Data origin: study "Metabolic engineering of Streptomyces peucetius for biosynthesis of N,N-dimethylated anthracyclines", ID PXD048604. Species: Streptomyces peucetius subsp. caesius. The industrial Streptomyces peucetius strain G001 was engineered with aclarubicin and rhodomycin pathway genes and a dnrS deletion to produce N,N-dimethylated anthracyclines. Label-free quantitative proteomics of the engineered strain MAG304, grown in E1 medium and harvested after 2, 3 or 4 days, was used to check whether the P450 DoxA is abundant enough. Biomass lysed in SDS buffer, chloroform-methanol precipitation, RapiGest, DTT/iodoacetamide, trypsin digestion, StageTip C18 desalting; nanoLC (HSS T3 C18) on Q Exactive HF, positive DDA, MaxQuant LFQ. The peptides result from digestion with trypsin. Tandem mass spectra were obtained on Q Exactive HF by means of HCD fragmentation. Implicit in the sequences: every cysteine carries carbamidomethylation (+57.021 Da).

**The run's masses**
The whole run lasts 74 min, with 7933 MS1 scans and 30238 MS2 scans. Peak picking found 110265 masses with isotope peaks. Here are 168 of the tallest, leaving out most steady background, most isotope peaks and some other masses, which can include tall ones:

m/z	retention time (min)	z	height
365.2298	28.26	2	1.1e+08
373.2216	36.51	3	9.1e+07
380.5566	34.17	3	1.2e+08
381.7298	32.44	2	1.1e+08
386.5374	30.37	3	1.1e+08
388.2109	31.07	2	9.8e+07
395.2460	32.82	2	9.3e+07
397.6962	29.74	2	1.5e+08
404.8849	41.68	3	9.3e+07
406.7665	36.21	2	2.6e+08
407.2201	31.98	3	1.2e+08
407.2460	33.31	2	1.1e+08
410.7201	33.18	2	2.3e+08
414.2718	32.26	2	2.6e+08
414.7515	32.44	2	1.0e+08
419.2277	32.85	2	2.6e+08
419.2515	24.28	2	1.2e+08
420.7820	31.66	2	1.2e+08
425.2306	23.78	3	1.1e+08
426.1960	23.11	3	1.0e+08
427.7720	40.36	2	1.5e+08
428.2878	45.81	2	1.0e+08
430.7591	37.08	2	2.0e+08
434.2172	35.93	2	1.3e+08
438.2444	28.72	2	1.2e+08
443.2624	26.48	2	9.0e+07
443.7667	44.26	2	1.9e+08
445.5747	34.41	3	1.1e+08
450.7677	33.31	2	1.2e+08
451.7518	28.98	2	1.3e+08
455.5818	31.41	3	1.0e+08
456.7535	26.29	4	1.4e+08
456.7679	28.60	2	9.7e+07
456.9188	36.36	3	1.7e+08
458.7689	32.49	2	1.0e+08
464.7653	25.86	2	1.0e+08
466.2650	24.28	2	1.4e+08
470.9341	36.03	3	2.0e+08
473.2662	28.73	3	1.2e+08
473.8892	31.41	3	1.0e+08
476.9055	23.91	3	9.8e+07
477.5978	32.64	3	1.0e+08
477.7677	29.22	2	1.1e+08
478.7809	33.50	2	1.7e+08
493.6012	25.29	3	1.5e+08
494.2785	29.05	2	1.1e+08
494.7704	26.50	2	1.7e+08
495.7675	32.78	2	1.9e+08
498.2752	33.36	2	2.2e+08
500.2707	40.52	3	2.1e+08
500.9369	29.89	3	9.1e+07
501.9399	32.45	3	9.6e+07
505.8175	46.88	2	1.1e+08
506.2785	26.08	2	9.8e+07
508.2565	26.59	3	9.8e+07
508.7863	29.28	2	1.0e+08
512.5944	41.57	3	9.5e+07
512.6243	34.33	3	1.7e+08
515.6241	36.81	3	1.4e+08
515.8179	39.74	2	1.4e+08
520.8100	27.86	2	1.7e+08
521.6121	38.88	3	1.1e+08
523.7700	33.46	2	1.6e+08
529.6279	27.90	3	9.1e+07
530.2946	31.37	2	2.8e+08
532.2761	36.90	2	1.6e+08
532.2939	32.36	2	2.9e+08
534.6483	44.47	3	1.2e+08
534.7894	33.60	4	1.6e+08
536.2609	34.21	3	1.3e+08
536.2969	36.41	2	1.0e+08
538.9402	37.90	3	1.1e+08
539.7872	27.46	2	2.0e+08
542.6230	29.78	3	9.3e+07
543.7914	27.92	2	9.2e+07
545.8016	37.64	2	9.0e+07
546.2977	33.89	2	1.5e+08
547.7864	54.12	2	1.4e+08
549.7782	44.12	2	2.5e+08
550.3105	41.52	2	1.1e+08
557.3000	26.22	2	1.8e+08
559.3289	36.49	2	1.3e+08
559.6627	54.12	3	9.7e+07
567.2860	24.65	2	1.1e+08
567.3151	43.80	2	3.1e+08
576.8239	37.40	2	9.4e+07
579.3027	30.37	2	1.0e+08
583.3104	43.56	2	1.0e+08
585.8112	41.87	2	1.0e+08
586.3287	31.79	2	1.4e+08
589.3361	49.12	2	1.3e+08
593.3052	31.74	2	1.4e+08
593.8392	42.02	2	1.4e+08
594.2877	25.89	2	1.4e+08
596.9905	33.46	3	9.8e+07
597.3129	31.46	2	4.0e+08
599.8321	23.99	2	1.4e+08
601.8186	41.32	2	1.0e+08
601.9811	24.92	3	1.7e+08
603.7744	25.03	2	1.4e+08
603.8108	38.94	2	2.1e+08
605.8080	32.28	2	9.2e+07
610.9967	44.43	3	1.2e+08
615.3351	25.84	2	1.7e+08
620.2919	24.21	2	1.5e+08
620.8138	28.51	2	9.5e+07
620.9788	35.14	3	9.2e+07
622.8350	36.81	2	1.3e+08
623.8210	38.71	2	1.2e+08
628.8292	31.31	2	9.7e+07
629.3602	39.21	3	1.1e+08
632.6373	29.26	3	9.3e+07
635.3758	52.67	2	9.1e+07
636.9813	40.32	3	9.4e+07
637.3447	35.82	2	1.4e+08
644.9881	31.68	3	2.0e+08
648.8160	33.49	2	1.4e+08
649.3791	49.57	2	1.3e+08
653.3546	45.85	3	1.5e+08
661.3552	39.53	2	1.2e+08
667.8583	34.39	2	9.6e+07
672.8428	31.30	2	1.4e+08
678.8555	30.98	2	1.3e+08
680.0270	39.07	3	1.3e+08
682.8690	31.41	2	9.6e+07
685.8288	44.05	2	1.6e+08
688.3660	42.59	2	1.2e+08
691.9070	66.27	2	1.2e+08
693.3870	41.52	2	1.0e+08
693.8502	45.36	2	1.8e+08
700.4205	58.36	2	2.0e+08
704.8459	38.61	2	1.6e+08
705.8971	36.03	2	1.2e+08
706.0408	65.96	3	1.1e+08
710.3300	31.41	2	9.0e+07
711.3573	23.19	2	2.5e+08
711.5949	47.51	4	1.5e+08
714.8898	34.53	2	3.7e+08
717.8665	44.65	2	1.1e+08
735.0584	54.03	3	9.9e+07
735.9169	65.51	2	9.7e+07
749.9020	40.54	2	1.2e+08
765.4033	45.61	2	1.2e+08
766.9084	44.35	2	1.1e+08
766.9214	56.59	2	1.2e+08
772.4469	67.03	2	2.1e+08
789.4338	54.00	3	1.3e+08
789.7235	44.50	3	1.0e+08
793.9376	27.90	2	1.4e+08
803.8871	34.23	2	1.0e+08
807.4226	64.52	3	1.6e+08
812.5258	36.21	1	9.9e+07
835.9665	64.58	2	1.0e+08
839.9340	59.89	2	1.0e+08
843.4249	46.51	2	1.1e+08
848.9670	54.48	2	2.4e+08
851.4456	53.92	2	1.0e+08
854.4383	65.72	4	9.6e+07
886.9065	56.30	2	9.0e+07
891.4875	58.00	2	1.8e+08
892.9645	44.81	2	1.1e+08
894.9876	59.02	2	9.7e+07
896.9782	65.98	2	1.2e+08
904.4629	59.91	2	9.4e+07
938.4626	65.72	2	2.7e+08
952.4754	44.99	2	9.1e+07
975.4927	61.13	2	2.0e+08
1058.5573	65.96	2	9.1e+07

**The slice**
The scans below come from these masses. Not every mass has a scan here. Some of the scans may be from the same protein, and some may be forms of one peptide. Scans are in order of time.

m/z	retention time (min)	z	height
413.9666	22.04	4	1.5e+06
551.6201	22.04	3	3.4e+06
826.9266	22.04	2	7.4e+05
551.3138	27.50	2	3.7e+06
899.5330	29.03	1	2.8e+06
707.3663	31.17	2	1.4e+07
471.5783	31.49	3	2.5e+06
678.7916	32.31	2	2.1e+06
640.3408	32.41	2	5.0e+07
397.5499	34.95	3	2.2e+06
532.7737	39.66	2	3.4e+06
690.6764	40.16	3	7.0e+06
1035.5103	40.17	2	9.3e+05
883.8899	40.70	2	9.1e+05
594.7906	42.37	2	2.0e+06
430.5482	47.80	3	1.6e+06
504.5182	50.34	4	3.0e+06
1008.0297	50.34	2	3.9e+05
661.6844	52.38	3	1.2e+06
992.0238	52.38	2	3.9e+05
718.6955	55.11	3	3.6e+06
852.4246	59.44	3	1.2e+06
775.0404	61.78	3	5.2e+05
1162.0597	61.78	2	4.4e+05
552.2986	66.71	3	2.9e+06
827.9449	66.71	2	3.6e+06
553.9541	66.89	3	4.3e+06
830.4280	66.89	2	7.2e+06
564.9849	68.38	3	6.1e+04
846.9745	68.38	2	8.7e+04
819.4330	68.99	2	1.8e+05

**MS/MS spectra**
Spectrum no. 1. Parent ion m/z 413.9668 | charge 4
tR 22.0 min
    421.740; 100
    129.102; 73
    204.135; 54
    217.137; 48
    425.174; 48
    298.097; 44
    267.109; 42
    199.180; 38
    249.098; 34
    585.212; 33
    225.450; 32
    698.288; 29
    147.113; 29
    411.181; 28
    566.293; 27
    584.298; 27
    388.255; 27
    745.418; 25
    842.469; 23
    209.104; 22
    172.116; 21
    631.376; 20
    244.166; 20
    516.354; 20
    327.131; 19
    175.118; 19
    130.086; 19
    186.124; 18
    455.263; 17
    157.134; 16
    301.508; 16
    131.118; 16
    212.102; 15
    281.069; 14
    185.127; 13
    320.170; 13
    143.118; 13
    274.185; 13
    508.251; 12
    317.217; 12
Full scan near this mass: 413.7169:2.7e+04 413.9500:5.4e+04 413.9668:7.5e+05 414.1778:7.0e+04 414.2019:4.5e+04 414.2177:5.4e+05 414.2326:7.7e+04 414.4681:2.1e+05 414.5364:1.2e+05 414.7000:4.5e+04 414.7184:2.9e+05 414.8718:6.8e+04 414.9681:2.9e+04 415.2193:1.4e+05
Explained peaks: y1 +K at 147.113 | y2 +G at 204.135 | y3 +I at 317.217 | y4 +A at 388.255 | y5 +K at 516.354 | y6 +D at 631.376 | y7 +N at 745.418 | y8 +P at 842.469 | y8^2 at 421.740 | y1-18 at 129.102 | y1-17 at 130.086 | y2-18 at 186.124 | a2 at 199.180 | int. DPN at 327.131 | int. LCH at 411.181 | int. HATD at 425.174
Proposed sequence: ILCHATDPNDKAIGK (confident)

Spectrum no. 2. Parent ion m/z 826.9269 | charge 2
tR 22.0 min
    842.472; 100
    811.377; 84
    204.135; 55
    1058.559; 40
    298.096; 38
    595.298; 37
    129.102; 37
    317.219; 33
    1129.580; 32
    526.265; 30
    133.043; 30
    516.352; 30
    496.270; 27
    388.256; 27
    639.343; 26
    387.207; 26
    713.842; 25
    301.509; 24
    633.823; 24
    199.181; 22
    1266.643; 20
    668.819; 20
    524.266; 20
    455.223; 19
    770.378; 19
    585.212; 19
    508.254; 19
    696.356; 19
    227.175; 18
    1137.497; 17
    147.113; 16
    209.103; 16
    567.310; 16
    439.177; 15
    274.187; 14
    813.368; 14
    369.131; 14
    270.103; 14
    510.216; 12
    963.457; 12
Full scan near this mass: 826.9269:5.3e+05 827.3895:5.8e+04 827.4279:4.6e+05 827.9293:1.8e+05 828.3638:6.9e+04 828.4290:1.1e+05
The same neutral mass as scan 1, at another charge and at about the same time. The peaks in common include that scan's y1, y2, y3, y4, y5 and y8.
Explained peaks: y1 +K at 147.113 | y2 +G at 204.135 | y3 +I at 317.219 | y4 +A at 388.256 | y5 +K at 516.352 | y8 +PND at 842.472 | y10 +TD at 1058.559 | y11 +A at 1129.580 | y12 +H at 1266.643 | y12^2 at 633.823 | y13^2 +C at 713.842 | y14^2 +L at 770.378 | b2 +IL at 227.175 | b3 +C at 387.207 | b4 +H at 524.266 | b5 +A at 595.298 | b6 +T at 696.356 | b7 +D at 811.377 | b10 +PND at 1137.497 | b12^2 +KA at 668.819 | y1-18 at 129.102 | a2 at 199.181 | a4 at 496.270 | a5 at 567.310 | int. HA at 209.103 | int. CH-28 at 270.103 | int. CH at 298.096 | int. PNDK at 455.223 | int. PNDKA at 526.265 | int. PNDKAI at 639.343 | imm C(cam) at 133.043
Proposed sequence: ILCHATDPNDKAIGK (confident)

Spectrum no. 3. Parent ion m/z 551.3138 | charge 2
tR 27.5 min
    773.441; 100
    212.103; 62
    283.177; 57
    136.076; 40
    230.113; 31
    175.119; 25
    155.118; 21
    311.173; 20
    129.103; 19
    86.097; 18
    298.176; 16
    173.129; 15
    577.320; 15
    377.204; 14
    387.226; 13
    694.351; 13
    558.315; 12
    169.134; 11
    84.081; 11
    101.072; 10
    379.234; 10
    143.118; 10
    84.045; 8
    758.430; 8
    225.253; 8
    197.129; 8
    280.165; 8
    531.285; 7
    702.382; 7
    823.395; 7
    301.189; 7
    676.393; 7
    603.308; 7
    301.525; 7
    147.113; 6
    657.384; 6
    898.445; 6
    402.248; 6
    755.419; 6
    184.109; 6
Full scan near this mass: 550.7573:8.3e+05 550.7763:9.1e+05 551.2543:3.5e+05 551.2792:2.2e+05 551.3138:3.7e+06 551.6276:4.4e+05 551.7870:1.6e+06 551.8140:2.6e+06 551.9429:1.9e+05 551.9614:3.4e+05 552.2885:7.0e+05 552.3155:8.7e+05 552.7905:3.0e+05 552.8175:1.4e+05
Explained peaks: y1 +K at 147.113 | y3 +TE at 377.204 | y5 +TV at 577.320 | y6 +V at 676.393 | y7 +P at 773.441 | y7^2 at 387.226 | b3 +AGT at 230.113 | y1-18 at 129.103 | b3-18 at 212.103 | b4-18 at 311.173 | a2 at 101.072 | int. VP-28 at 169.134 | int. VP at 197.129 | int. TVP-18 at 280.165 | int. TVP at 298.176 | imm E-18 at 84.045 | imm K-17 at 84.081
Proposed sequence: AGTVPVTVTEK (confident)
Further peaks fit a co-eluting peptide: YNEYENLR (2+, m/z 550.76): y1 at 175.119 | y3 at 402.248 | y4 at 531.285 | y5 at 694.351 | y6 at 823.395

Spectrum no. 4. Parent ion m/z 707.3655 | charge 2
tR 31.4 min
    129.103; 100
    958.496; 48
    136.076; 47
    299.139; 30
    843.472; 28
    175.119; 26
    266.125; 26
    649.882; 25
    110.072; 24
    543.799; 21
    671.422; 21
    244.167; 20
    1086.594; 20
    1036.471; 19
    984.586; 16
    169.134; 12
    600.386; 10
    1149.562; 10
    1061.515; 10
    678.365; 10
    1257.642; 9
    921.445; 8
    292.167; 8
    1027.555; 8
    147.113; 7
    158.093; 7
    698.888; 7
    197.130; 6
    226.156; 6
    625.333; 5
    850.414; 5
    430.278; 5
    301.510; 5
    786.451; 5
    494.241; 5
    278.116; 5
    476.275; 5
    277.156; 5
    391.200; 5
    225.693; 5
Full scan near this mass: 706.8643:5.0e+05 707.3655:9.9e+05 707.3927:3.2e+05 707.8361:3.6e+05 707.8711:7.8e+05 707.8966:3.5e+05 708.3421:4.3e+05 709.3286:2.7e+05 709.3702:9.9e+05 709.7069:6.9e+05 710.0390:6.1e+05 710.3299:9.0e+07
Explained peaks: y1 +R at 175.119 | y4 +AAL at 430.278 | y6 +AV at 600.386 | y7 +A at 671.422 | y8 +D at 786.451 | y9 +G at 843.472 | y10 +D at 958.496 | y11 +K at 1086.594 | y11^2 at 543.799 | y12^2 +Y at 625.333 | y1-17 at 158.093 | b10-18 at 1036.471 | a2 at 299.139 | int. YK at 292.167 | imm Y at 136.076
Proposed sequence: YYKDGDAAVAALR selected as M+1 (confident)

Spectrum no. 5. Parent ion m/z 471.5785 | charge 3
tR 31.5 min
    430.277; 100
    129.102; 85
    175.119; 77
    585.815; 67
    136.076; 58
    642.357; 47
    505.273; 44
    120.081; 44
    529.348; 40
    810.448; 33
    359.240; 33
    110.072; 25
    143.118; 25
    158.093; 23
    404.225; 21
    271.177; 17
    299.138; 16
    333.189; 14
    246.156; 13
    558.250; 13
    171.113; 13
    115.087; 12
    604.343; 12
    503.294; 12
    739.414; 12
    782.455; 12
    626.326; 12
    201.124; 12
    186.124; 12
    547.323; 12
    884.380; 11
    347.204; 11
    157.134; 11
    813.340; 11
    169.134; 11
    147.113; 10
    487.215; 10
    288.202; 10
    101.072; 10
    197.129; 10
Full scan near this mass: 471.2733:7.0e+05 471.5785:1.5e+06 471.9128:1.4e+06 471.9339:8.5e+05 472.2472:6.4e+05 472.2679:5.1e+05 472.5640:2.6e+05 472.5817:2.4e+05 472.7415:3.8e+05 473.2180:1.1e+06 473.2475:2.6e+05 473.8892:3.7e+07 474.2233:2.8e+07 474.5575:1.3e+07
Explained peaks: y1 +R at 175.119 | y2 +L at 288.202 | y3 +A at 359.240 | y4 +A at 430.277 | y5 +V at 529.348 | b7 at 813.340 | b8 +A at 884.380 | y1-17 at 158.093 | y2-17 at 271.177 | a2 at 299.138 | imm Y at 136.076
Proposed sequence: YYKDGDAAVAALR (confident)

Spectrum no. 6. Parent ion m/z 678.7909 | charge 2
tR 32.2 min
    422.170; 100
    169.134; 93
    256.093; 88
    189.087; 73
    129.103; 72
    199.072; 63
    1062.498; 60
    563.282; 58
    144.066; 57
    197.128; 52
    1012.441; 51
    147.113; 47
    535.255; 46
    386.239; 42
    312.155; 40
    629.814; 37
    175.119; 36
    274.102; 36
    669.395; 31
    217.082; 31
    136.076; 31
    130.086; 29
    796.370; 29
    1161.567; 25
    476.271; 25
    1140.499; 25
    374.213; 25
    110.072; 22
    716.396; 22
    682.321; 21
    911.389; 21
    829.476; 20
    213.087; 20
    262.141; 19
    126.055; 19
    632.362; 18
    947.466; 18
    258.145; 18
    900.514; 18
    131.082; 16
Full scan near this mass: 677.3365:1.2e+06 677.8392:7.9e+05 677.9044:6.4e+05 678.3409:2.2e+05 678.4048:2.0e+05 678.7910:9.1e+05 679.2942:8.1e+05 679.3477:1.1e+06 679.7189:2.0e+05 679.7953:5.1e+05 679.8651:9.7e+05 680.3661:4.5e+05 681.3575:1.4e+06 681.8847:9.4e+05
Explained peaks: y1 +K at 147.113 | y2 +D at 262.141 | y3 +C at 422.170 | y4 +I at 535.255 | y5 +F at 682.321 | y6 +N at 796.370 | y7 +D at 911.389 | y8 +T at 1012.441 | y10 +GA at 1140.499 | b2 +DT at 217.082 | b3 +G at 274.102 | y1-18 at 129.103 | y1-17 at 130.086 | b2-18 at 199.072 | b3-18 at 256.093 | a2 at 189.087
Proposed sequence: DTGATDNFICDK (confident)

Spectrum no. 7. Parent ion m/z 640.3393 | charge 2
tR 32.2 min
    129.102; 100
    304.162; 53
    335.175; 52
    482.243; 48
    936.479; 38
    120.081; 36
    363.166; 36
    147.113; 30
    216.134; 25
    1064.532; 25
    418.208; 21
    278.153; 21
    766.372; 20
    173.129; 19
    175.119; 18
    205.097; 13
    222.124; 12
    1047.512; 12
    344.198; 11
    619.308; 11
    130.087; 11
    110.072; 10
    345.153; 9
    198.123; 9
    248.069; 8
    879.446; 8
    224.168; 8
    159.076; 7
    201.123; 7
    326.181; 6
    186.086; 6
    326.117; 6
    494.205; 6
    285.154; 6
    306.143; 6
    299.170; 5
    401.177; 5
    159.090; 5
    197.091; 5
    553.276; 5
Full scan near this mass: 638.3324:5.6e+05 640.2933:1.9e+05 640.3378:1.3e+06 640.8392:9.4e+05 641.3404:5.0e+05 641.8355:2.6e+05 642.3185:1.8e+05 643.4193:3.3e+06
Explained peaks: y1 +R at 175.119 | y2 +E at 304.162 | y5 +TVD at 619.308 | y6 +F at 766.372 | y7 +L at 879.446 | y8 +G at 936.479 | y9 +Q at 1064.532 | b2 +SK at 216.134 | b3 +Q at 344.198 | b10^2 at 553.276 | y3-18 at 401.177 | y9-17 at 1047.512 | b2-18 at 198.123 | b3-18 at 326.181 | int. QGL at 299.170 | imm F at 120.081
Proposed sequence: SKQGLFTVDER (confident)

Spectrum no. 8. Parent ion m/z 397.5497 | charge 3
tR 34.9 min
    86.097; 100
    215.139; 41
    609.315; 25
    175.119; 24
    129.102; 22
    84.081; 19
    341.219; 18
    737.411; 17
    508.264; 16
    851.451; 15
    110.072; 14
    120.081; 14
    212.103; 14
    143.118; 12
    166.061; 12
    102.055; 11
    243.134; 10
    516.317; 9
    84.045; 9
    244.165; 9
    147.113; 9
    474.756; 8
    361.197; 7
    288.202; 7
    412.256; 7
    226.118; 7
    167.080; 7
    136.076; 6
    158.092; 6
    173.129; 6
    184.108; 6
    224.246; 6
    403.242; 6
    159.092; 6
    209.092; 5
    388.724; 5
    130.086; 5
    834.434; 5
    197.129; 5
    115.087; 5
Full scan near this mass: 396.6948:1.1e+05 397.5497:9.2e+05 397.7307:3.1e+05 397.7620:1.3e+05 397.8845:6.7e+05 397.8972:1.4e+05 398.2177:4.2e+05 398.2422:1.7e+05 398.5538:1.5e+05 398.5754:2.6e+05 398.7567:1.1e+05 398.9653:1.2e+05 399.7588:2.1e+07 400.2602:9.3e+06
Explained peaks: y1 +R at 175.119 | y2 +W at 361.197 | y3 +F at 508.264 | y4 +T at 609.315 | y5 +K at 737.411 | y6 +N at 851.451 | y7^2 +P at 474.756 | b2 +LE at 243.134 | y1-17 at 158.092 | a2 at 215.139 | int. PN-28 at 184.108 | int. PN at 212.103 | imm E-18 at 84.045 | imm K-17 at 84.081 | imm L/I at 86.097 | imm E at 102.055 | imm F at 120.081 | imm W at 159.092
Proposed sequence: LEPNKTFWR (confident)

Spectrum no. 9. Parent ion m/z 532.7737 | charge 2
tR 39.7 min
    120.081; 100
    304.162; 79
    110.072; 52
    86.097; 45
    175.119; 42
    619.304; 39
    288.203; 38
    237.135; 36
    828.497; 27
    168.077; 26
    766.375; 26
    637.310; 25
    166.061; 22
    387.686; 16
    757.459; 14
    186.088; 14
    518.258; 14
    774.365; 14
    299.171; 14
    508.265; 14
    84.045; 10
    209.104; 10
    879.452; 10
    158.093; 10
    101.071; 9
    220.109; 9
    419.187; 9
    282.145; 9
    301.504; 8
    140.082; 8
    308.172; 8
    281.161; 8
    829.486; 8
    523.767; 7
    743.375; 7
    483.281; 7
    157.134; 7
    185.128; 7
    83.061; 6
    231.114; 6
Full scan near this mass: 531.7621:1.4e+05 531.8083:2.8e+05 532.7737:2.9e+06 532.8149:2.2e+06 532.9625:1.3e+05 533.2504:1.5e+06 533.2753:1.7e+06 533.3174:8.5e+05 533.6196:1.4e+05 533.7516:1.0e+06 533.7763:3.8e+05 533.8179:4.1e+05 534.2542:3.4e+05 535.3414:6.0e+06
Against scan 7, the neutral mass is about 215.13 Da lighter. The peaks in common include that scan's y1, y2, y5, y6 and y7.
Explained peaks: y1 +R at 175.119 | y2 +E at 304.162 | y3 +D at 419.187 | y4 +V at 518.258 | y5 +T at 619.304 | y6 +F at 766.375 | y7 +L at 879.452 | b2 +QG at 186.088 | b3 +L at 299.171 | b2-18 at 168.077 | b3-18 at 281.161 | b3-17 at 282.145 | b7-18 at 743.375 | a1 at 101.071 | a2 at 158.093 | precursor-18^2 at 523.767 | imm E-18 at 84.045 | imm L/I at 86.097 | imm F at 120.081
Proposed sequence: QGLFTVDER (confident)

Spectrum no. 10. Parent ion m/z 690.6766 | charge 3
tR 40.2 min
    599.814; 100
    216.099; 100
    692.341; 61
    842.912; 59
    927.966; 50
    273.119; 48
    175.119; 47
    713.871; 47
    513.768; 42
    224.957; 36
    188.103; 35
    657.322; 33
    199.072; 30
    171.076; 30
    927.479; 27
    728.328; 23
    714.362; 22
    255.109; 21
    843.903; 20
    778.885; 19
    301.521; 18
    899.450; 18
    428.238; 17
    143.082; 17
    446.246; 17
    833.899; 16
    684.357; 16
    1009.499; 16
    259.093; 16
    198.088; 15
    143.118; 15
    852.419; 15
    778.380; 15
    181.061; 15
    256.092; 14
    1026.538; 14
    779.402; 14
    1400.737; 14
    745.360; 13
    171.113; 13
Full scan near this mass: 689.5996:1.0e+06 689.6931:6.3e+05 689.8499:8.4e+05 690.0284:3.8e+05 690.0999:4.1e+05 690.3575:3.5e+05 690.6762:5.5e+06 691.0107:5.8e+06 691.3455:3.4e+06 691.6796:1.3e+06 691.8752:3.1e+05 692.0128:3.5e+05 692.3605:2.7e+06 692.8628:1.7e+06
Explained peaks: y1 +R at 175.119 | y3 +RD at 446.246 | y6 +PSD at 745.360 | y9 +PLA at 1026.538 | y9^2 at 513.768 | y11^2 +TA at 599.814 | y12^2 +D at 657.322 | y13^2 +I at 713.871 | y14^2 +E at 778.380 | y15^2 +E at 842.912 | y16^2 +I at 899.450 | y17^2 +G at 927.966 | b2 +NT at 216.099 | b3 +G at 273.119 | y3-18 at 428.238 | y6-17 at 728.328 | y9-17 at 1009.499 | y15-18^2 at 833.899 | b2-18 at 198.088 | b2-17 at 199.072 | b3-18 at 255.109 | b3-17 at 256.092 | a2 at 188.103 | int. GI-28 at 143.118 | int. GI at 171.113 | int. EE at 259.093 | y14^2 M+1 at 778.885
Proposed sequence: NTGIEEIDTAPLAPSDRDR (confident)

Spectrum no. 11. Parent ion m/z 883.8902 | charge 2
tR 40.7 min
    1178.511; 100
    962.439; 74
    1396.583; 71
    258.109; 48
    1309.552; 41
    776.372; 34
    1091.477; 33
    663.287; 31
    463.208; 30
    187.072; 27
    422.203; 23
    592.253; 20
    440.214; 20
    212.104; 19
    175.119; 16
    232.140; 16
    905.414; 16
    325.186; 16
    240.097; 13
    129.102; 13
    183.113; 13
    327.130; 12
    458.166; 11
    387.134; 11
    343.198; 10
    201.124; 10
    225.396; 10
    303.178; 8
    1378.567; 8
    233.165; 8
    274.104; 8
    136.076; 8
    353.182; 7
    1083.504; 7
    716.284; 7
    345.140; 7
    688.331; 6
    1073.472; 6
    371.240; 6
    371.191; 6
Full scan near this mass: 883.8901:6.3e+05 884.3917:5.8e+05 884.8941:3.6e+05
Explained peaks: y1 +R at 175.119 | y2 +G at 232.140 | y3 +A at 303.178 | y4 +C at 463.208 | y5 +E at 592.253 | y6 +A at 663.287 | y7 +L at 776.372 | y8 +E at 905.414 | y9 +G at 962.439 | y10 +E at 1091.477 | y11 +S at 1178.511 | y12 +M at 1309.552 | y13 +S at 1396.583 | b2 +EG at 187.072 | b3 +A at 258.109 | b4 +L at 371.191 | y10-18 at 1073.472 | y13-18 at 1378.567 | b3-18 at 240.097 | b4-18 at 353.182 | b5-18 at 440.214 | a4 at 343.198 | int. LS-18 at 183.113 | int. LS at 201.124 | int. SEG at 274.104
Proposed sequence: EGALSMSEGELAECAGR (confident)

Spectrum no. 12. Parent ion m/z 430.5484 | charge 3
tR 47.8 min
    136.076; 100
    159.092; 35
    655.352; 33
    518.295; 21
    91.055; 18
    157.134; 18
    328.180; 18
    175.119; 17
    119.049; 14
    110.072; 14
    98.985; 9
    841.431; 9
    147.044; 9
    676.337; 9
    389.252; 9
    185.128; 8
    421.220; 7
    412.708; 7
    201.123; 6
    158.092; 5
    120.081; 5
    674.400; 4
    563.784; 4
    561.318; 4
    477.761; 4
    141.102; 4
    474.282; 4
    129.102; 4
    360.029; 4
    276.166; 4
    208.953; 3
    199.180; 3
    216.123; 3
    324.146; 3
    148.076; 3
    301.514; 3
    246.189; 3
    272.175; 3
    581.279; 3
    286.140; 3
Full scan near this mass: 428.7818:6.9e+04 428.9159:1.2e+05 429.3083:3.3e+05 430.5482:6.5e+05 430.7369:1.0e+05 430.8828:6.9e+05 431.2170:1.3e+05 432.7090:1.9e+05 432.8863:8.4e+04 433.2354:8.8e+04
Explained peaks: y1 +R at 175.119 | y2 +T at 276.166 | y3 +L at 389.252 | y4 +E at 518.295 | y5 +H at 655.352 | y5^2 at 328.180 | y6 +W at 841.431 | y6^2 at 421.220 | y7^2 +L at 477.761 | y9^2 +GD at 563.784 | y1-17 at 158.092 | y6-17^2 at 412.708 | int. GDL at 286.140 | int. WH at 324.146 | imm H at 110.072 | imm Y at 136.076 | imm W at 159.092
Proposed sequence: YGDLWHELTR (confident)

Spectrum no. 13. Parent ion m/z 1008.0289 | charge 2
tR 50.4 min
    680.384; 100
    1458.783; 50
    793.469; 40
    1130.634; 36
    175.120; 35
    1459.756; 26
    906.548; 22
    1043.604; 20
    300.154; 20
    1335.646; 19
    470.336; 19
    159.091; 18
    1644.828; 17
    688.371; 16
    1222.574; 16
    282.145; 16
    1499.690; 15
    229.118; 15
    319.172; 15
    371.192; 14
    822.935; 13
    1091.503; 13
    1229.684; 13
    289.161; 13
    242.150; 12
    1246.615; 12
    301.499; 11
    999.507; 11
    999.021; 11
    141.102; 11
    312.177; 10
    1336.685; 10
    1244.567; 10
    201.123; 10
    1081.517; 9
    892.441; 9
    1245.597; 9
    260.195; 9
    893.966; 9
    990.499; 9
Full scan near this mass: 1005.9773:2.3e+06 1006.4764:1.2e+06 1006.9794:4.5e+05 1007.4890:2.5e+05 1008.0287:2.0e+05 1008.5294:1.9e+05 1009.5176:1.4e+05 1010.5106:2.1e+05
Explained peaks: y1 +R at 175.120 | y2 +H at 312.177 | y6 at 680.384 | y7 +L at 793.469 | y8 +L at 906.548 | y9 +H at 1043.604 | y10 +S at 1130.634 | y14 at 1458.783 | y15 +W at 1644.828 | y15^2 at 822.935 | y17^2 +AA at 893.966 | b2 +EV at 229.118 | b3 +A at 300.154 | b4 +A at 371.192 | b12 at 1222.574 | b13 +L at 1335.646 | b3-18 at 282.145 | b11-18 at 1091.503 | a2 at 201.123 | precursor-18^2 at 999.021 | precursor-17^2 at 999.507 | int. VAA at 242.150 | imm W at 159.091
Proposed sequence: EVAAWGGDVSHLLPATVHR (confident)

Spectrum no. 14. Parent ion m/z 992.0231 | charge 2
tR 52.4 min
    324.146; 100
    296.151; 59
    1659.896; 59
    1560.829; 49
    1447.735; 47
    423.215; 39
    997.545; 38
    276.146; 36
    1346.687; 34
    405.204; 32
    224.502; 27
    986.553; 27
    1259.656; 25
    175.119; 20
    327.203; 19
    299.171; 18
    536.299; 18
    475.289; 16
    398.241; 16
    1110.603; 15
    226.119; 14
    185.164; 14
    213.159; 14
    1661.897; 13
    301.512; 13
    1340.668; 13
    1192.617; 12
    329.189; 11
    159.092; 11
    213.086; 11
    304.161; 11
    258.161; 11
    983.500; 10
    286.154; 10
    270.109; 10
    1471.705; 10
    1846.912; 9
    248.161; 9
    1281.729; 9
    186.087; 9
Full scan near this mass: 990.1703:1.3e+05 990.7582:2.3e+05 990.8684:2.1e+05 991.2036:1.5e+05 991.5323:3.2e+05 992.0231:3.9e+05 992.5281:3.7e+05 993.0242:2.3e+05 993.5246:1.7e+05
Explained peaks: y1 +R at 175.119 | y10 at 986.553 | y13 +GTD at 1259.656 | y14 +S at 1346.687 | y15 +T at 1447.735 | y16 +L at 1560.829 | y17 +V at 1659.896 | b2 +HW at 324.146 | b3 +V at 423.215 | b4 +L at 536.299 | b3-18 at 405.204 | a2 at 296.151 | precursor-17^2 at 983.500 | int. VL-28 at 185.164 | int. VL at 213.159 | int. WV-28 at 258.161 | int. WV at 286.154 | imm W at 159.092
Proposed sequence: HWVLTSGTDAETGLLGVAR (probable)

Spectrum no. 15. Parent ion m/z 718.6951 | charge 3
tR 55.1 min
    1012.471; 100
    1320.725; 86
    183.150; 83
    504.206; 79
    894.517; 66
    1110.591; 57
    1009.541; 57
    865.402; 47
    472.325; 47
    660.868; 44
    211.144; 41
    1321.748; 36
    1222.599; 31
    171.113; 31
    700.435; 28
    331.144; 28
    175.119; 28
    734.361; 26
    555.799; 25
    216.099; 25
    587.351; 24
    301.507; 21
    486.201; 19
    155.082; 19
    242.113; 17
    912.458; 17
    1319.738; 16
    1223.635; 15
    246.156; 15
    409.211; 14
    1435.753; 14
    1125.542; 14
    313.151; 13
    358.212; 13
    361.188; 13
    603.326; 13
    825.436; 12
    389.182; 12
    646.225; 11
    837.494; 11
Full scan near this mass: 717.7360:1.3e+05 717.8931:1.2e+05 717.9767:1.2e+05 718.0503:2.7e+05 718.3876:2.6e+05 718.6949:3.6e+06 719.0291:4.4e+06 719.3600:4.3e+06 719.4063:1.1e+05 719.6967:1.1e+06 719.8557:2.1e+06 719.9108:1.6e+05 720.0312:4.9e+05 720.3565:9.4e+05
Explained peaks: y1 +R at 175.119 | y2 +A at 246.156 | y4 +II at 472.325 | y5 +D at 587.351 | y6 +L at 700.435 | y7 +H at 837.494 | y8 +G at 894.517 | y9 +N[Deamidated] at 1009.541 | y10 +T at 1110.591 | y10^2 at 555.799 | y12 +PI at 1320.725 | y12^2 at 660.868 | y13 +D at 1435.753 | b2 +AV at 171.113 | b3 +C at 331.144 | int. PG at 155.082 | int. PI-28 at 183.150 | int. PI at 211.144 | int. PGS at 242.113 | int. PGSF at 389.182 | int. PGSFD at 504.206
Proposed sequence: AVCPGSFDPITN[Deamidated]GHLDIIAR (confident)

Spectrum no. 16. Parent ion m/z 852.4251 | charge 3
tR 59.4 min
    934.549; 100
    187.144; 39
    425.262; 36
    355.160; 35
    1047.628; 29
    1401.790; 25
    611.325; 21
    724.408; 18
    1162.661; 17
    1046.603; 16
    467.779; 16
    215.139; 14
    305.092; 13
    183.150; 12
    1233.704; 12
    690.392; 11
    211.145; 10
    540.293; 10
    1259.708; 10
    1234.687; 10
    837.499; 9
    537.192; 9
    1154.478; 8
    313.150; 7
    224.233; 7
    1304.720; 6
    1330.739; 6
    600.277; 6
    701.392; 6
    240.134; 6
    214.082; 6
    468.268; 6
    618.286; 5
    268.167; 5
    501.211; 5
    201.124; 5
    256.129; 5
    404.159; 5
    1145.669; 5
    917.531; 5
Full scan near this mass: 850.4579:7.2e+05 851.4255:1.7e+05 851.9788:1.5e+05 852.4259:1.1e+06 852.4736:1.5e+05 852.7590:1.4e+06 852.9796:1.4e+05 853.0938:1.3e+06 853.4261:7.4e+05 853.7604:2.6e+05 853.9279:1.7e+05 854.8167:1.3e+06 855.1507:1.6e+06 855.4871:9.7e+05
Explained peaks: y3 +HIR at 425.262 | y4 +D at 540.293 | y5 +A at 611.325 | y6 +L at 724.408 | y7 +L at 837.499 | y8 +P at 934.549 | y8^2 at 467.779 | y9 +L at 1047.628 | y10 +D at 1162.661 | y11 +A at 1233.704 | y12 +A at 1304.720 | y13 +P at 1401.790 | y13^2 at 701.392 | b2 +TL at 215.139 | b6 at 618.286 | b11 at 1154.478 | y8-17 at 917.531 | b5-18 at 501.211 | b6-18 at 600.277 | a2 at 187.144 | int. LP-28 at 183.150 | int. LS at 201.124 | int. LP at 211.145 | int. PAA at 240.134 | int. SGC at 305.092 | int. DPAA at 355.160 | int. SGCV at 404.159
Proposed sequence: TLSGCVYGNSDPAADLPLLADHIR (confident)
Further peaks fit a co-eluting peptide: TATVAGGVGSVLPVFTAR (2+, m/z 851.98): y6 at 690.392 | y10 at 1046.603 | y11 at 1145.669 | y13 at 1259.708

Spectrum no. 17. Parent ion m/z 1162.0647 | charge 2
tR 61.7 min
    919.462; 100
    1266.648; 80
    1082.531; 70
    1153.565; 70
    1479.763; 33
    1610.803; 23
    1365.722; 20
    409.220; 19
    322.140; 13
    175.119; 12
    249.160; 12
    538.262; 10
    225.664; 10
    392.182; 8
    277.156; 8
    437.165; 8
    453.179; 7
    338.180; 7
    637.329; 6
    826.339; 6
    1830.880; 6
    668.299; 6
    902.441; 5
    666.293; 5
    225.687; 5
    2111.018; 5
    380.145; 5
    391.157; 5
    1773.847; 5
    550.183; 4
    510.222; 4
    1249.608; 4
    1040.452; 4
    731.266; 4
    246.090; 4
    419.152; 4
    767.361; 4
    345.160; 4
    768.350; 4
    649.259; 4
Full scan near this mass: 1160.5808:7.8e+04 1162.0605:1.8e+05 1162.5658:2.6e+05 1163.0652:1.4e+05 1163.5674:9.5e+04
Explained peaks: y1 +R at 175.119 | y2 +Y at 338.180 | y3 +A at 409.220 | y4 +E at 538.262 | y5 +V at 637.329 | y8 +PNA at 919.462 | y9 +Y at 1082.531 | y10 +A at 1153.565 | y11 +L at 1266.648 | y12 +V at 1365.722 | y13 +N at 1479.763 | y14 +M at 1610.803 | y15 +Y at 1773.847 | y16 +G at 1830.880 | b2 +LY at 277.156 | b3 +D at 392.182 | y8-17 at 902.441 | y11-17 at 1249.608 | b7-18 at 826.339 | b9-17 at 1040.452 | a2 at 249.160 | int. MN at 246.090 | int. TGY at 322.140 | int. MNV at 345.160 | int. YDT at 380.145 | int. YDTG at 437.165 | int. TGYM at 453.179
Proposed sequence: LYDTGYMNVLAYPNAVEAYR (confident)

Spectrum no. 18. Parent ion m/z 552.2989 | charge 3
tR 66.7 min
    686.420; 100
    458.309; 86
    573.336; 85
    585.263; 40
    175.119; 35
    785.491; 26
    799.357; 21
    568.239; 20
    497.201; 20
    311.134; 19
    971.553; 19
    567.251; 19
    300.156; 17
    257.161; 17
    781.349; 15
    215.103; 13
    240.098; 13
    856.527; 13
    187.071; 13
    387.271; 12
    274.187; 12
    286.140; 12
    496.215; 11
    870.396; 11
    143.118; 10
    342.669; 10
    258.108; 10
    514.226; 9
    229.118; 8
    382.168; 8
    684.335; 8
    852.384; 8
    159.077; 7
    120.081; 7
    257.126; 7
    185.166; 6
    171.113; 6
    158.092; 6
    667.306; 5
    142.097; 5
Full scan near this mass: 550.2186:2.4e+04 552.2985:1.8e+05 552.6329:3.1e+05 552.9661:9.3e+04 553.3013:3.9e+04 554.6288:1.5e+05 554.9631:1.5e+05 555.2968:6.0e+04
Explained peaks: y1 +R at 175.119 | y2 +V at 274.187 | y3 +I at 387.271 | y4 +A at 458.309 | y5 +D at 573.336 | y6 +L at 686.420 | y7 +V at 785.491 | y8 +A at 856.527 | y9 +D at 971.553 | b2 +QQ at 257.126 | b5 +AAD at 514.226 | b6 +A at 585.263 | b7 +V at 684.335 | b8 +D at 799.357 | b9 +A at 870.396 | y1-17 at 158.092 | y2-17 at 257.161 | b2-17 at 240.098 | b3-17 at 311.134 | b4-17 at 382.168 | b5-18 at 496.215 | b5-17 at 497.201 | b6-18 at 567.251 | b6-17 at 568.239 | b7-17 at 667.306 | b8-18 at 781.349 | b9-18 at 852.384 | int. AV-28 at 143.118 | int. AD-28 at 159.077 | int. AV at 171.113 | int. AD at 187.071 | int. VD at 215.103 | int. LD at 229.118 | int. AAD at 258.108 | int. DAV at 286.140 | int. LDA at 300.156
Proposed sequence: QQAADAVDAVLDAIVR (confident)

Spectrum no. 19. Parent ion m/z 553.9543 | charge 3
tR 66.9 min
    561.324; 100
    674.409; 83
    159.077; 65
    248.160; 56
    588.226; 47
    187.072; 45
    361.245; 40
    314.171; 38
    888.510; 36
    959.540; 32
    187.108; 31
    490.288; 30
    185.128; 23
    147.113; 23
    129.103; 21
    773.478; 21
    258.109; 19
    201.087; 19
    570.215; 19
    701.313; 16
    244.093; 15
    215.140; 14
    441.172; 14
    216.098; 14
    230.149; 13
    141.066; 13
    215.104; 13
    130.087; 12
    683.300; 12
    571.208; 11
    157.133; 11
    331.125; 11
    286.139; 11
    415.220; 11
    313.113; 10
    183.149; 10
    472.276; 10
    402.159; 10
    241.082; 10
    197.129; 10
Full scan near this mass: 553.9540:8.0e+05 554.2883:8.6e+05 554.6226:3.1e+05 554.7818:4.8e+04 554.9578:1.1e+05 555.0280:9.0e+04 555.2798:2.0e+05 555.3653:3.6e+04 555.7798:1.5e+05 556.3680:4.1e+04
Explained peaks: y1 +K at 147.113 | y2 +T at 248.160 | y3 +L at 361.245 | y4 +E at 490.288 | y5 +A at 561.324 | y6 +L at 674.409 | y7 +V at 773.478 | y8 +D at 888.510 | y9 +A at 959.540 | b2 +DA at 187.072 | b3 +G at 244.093 | b4 +S at 331.125 | b6 +QE at 588.226 | b7 +I at 701.313 | y1-18 at 129.103 | y1-17 at 130.087 | y2-18 at 230.149 | y4-18 at 472.276 | b4-18 at 313.113 | b5-18 at 441.172 | b6-18 at 570.215 | b7-18 at 683.300 | a2 at 159.077 | a3 at 216.098 | int. IA-28 at 157.133 | int. IA at 185.128 | int. DV-28 at 187.108 | int. LT-18 at 197.129 | int. AE at 201.087 | int. DV at 215.104 | int. LT at 215.140 | int. QE at 258.109 | int. ADV at 286.139 | int. EIA at 314.171 | int. GSQE at 402.159 | int. AELT at 415.220
Proposed sequence: DAGSQEIADVLAELTK (confident)

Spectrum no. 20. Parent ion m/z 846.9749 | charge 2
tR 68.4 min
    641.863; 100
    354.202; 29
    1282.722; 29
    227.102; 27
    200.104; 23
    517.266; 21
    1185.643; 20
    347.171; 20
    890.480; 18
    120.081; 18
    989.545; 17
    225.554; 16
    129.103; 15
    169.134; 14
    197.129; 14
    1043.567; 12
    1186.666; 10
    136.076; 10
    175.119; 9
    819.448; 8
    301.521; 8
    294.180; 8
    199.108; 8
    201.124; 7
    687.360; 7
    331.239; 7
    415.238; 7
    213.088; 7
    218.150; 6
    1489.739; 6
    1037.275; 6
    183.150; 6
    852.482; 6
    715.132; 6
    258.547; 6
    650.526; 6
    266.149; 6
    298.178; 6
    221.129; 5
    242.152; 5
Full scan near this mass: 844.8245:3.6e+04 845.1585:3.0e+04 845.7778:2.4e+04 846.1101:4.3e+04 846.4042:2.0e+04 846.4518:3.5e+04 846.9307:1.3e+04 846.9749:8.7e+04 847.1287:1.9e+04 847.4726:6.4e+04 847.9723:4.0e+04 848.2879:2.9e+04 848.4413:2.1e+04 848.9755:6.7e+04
Explained peaks: y1 +R at 175.119 | y7 at 819.448 | y8 +A at 890.480 | y9 +V at 989.545 | y12 +PPV at 1282.722 | y12^2 at 641.863 | int. PPV at 294.180 | int. VAML at 415.238
Proposed sequence: ALPEPPVVAMLTALDR (probable)

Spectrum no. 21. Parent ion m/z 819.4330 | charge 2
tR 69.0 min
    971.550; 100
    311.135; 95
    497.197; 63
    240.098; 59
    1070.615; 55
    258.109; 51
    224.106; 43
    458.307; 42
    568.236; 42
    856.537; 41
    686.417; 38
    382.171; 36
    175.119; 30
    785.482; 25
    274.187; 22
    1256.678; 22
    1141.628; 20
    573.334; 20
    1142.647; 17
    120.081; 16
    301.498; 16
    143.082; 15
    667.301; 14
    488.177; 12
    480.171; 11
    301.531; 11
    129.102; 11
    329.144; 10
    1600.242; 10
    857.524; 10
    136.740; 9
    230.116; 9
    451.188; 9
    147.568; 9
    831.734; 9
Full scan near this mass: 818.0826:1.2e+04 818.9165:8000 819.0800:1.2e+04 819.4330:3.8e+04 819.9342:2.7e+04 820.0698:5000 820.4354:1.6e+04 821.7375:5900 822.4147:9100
Compared with scan 18, the neutral mass is about 17.02 Da lighter. The peaks in common include scan 18's y1, y2, y4, y5, y6, y7 and y9. Moved by the same mass: that scan's b2 to 240.098, b5 to 497.197, b6 to 568.236, b7 to 667.301.
Explained peaks: y1 +R at 175.119 | y2 +V at 274.187 | y4 +AI at 458.307 | y5 +D at 573.334 | y6 +L at 686.417 | y7 +V at 785.482 | y9 +DA at 971.550 | y10 +V at 1070.615 | y12 +DA at 1256.678 | b2 +[Gln->pyro-Glu]-QQ at 240.098 | b3 +A at 311.135 | b4 +A at 382.171 | b5 +D at 497.197 | b6 +A at 568.236 | b7 +V at 667.301 | b5-17 at 480.171 | int. AA at 143.082 | int. AAD at 258.109 | int. AADA at 329.144
Proposed sequence: [Gln->pyro-Glu]-QQAADAVDAVLDAIVR (confident)

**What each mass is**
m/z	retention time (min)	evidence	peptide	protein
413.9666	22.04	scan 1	ILCHATDPNDKAIGK	ABC transporter substrate-binding protein (A0ABY6IFP2)
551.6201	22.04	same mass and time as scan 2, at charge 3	ILCHATDPNDKAIGK	ABC transporter substrate-binding protein (A0ABY6IFP2)
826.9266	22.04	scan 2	ILCHATDPNDKAIGK	ABC transporter substrate-binding protein (A0ABY6IFP2)
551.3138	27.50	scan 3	AGTVPVTVTEK	-
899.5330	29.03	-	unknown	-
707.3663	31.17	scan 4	YYKDGDAAVAALR selected as M+1	ABC transporter substrate-binding protein (A0ABY6IFP2)
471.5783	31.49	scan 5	YYKDGDAAVAALR	ABC transporter substrate-binding protein (A0ABY6IFP2)
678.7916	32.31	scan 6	DTGATDNFICDK	ABC transporter substrate-binding protein (A0ABY6IFP2)
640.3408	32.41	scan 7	SKQGLFTVDER	coaD
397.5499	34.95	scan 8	LEPNKTFWR	ABC transporter substrate-binding protein (A0ABY6IFP2)
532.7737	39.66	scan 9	QGLFTVDER	coaD
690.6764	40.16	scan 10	NTGIEEIDTAPLAPSDRDR	-
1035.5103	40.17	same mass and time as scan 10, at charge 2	NTGIEEIDTAPLAPSDRDR	-
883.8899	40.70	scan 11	EGALSMSEGELAECAGR	-
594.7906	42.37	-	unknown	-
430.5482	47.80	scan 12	YGDLWHELTR	-
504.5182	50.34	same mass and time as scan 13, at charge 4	EVAAWGGDVSHLLPATVHR	coaD
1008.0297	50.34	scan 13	EVAAWGGDVSHLLPATVHR	coaD
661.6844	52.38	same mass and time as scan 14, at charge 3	HWVLTSGTDAETGLLGVAR	-
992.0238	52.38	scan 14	HWVLTSGTDAETGLLGVAR	-
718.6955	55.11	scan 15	AVCPGSFDPITN[Deamidated]GHLDIIAR	coaD
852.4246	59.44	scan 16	TLSGCVYGNSDPAADLPLLADHIR	-
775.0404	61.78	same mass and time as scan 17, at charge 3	LYDTGYMNVLAYPNAVEAYR	ABC transporter substrate-binding protein (A0ABY6IFP2)
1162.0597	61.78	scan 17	LYDTGYMNVLAYPNAVEAYR	ABC transporter substrate-binding protein (A0ABY6IFP2)
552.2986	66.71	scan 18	QQAADAVDAVLDAIVR	HU family DNA-binding protein (A0ABY6ICN1)
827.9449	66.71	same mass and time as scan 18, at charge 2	QQAADAVDAVLDAIVR	HU family DNA-binding protein (A0ABY6ICN1)
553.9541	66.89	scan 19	DAGSQEIADVLAELTK	-
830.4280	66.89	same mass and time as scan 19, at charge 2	DAGSQEIADVLAELTK	-
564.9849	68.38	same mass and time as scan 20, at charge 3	ALPEPPVVAMLTALDR	-
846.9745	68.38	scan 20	ALPEPPVVAMLTALDR	-
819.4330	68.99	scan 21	[Gln->pyro-Glu]-QQAADAVDAVLDAIVR	HU family DNA-binding protein (A0ABY6ICN1)

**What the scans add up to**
- Scans 1, 2, 4, 5, 6, 8 and 17: 5 peptides of ABC transporter substrate-binding protein (OGH68_27020, A0ABY6IFP2). These scans cover residues 238-246, 258-270, 415-429, 490-501 and 530-549 of its 625 residues.
- Scans 7, 9, 13 and 15: 4 peptides of Phosphopantetheine adenylyltransferase (coaD, A0ABY6II55). These scans cover residues 4-23, 40-50 and 132-150 of its 160 residues.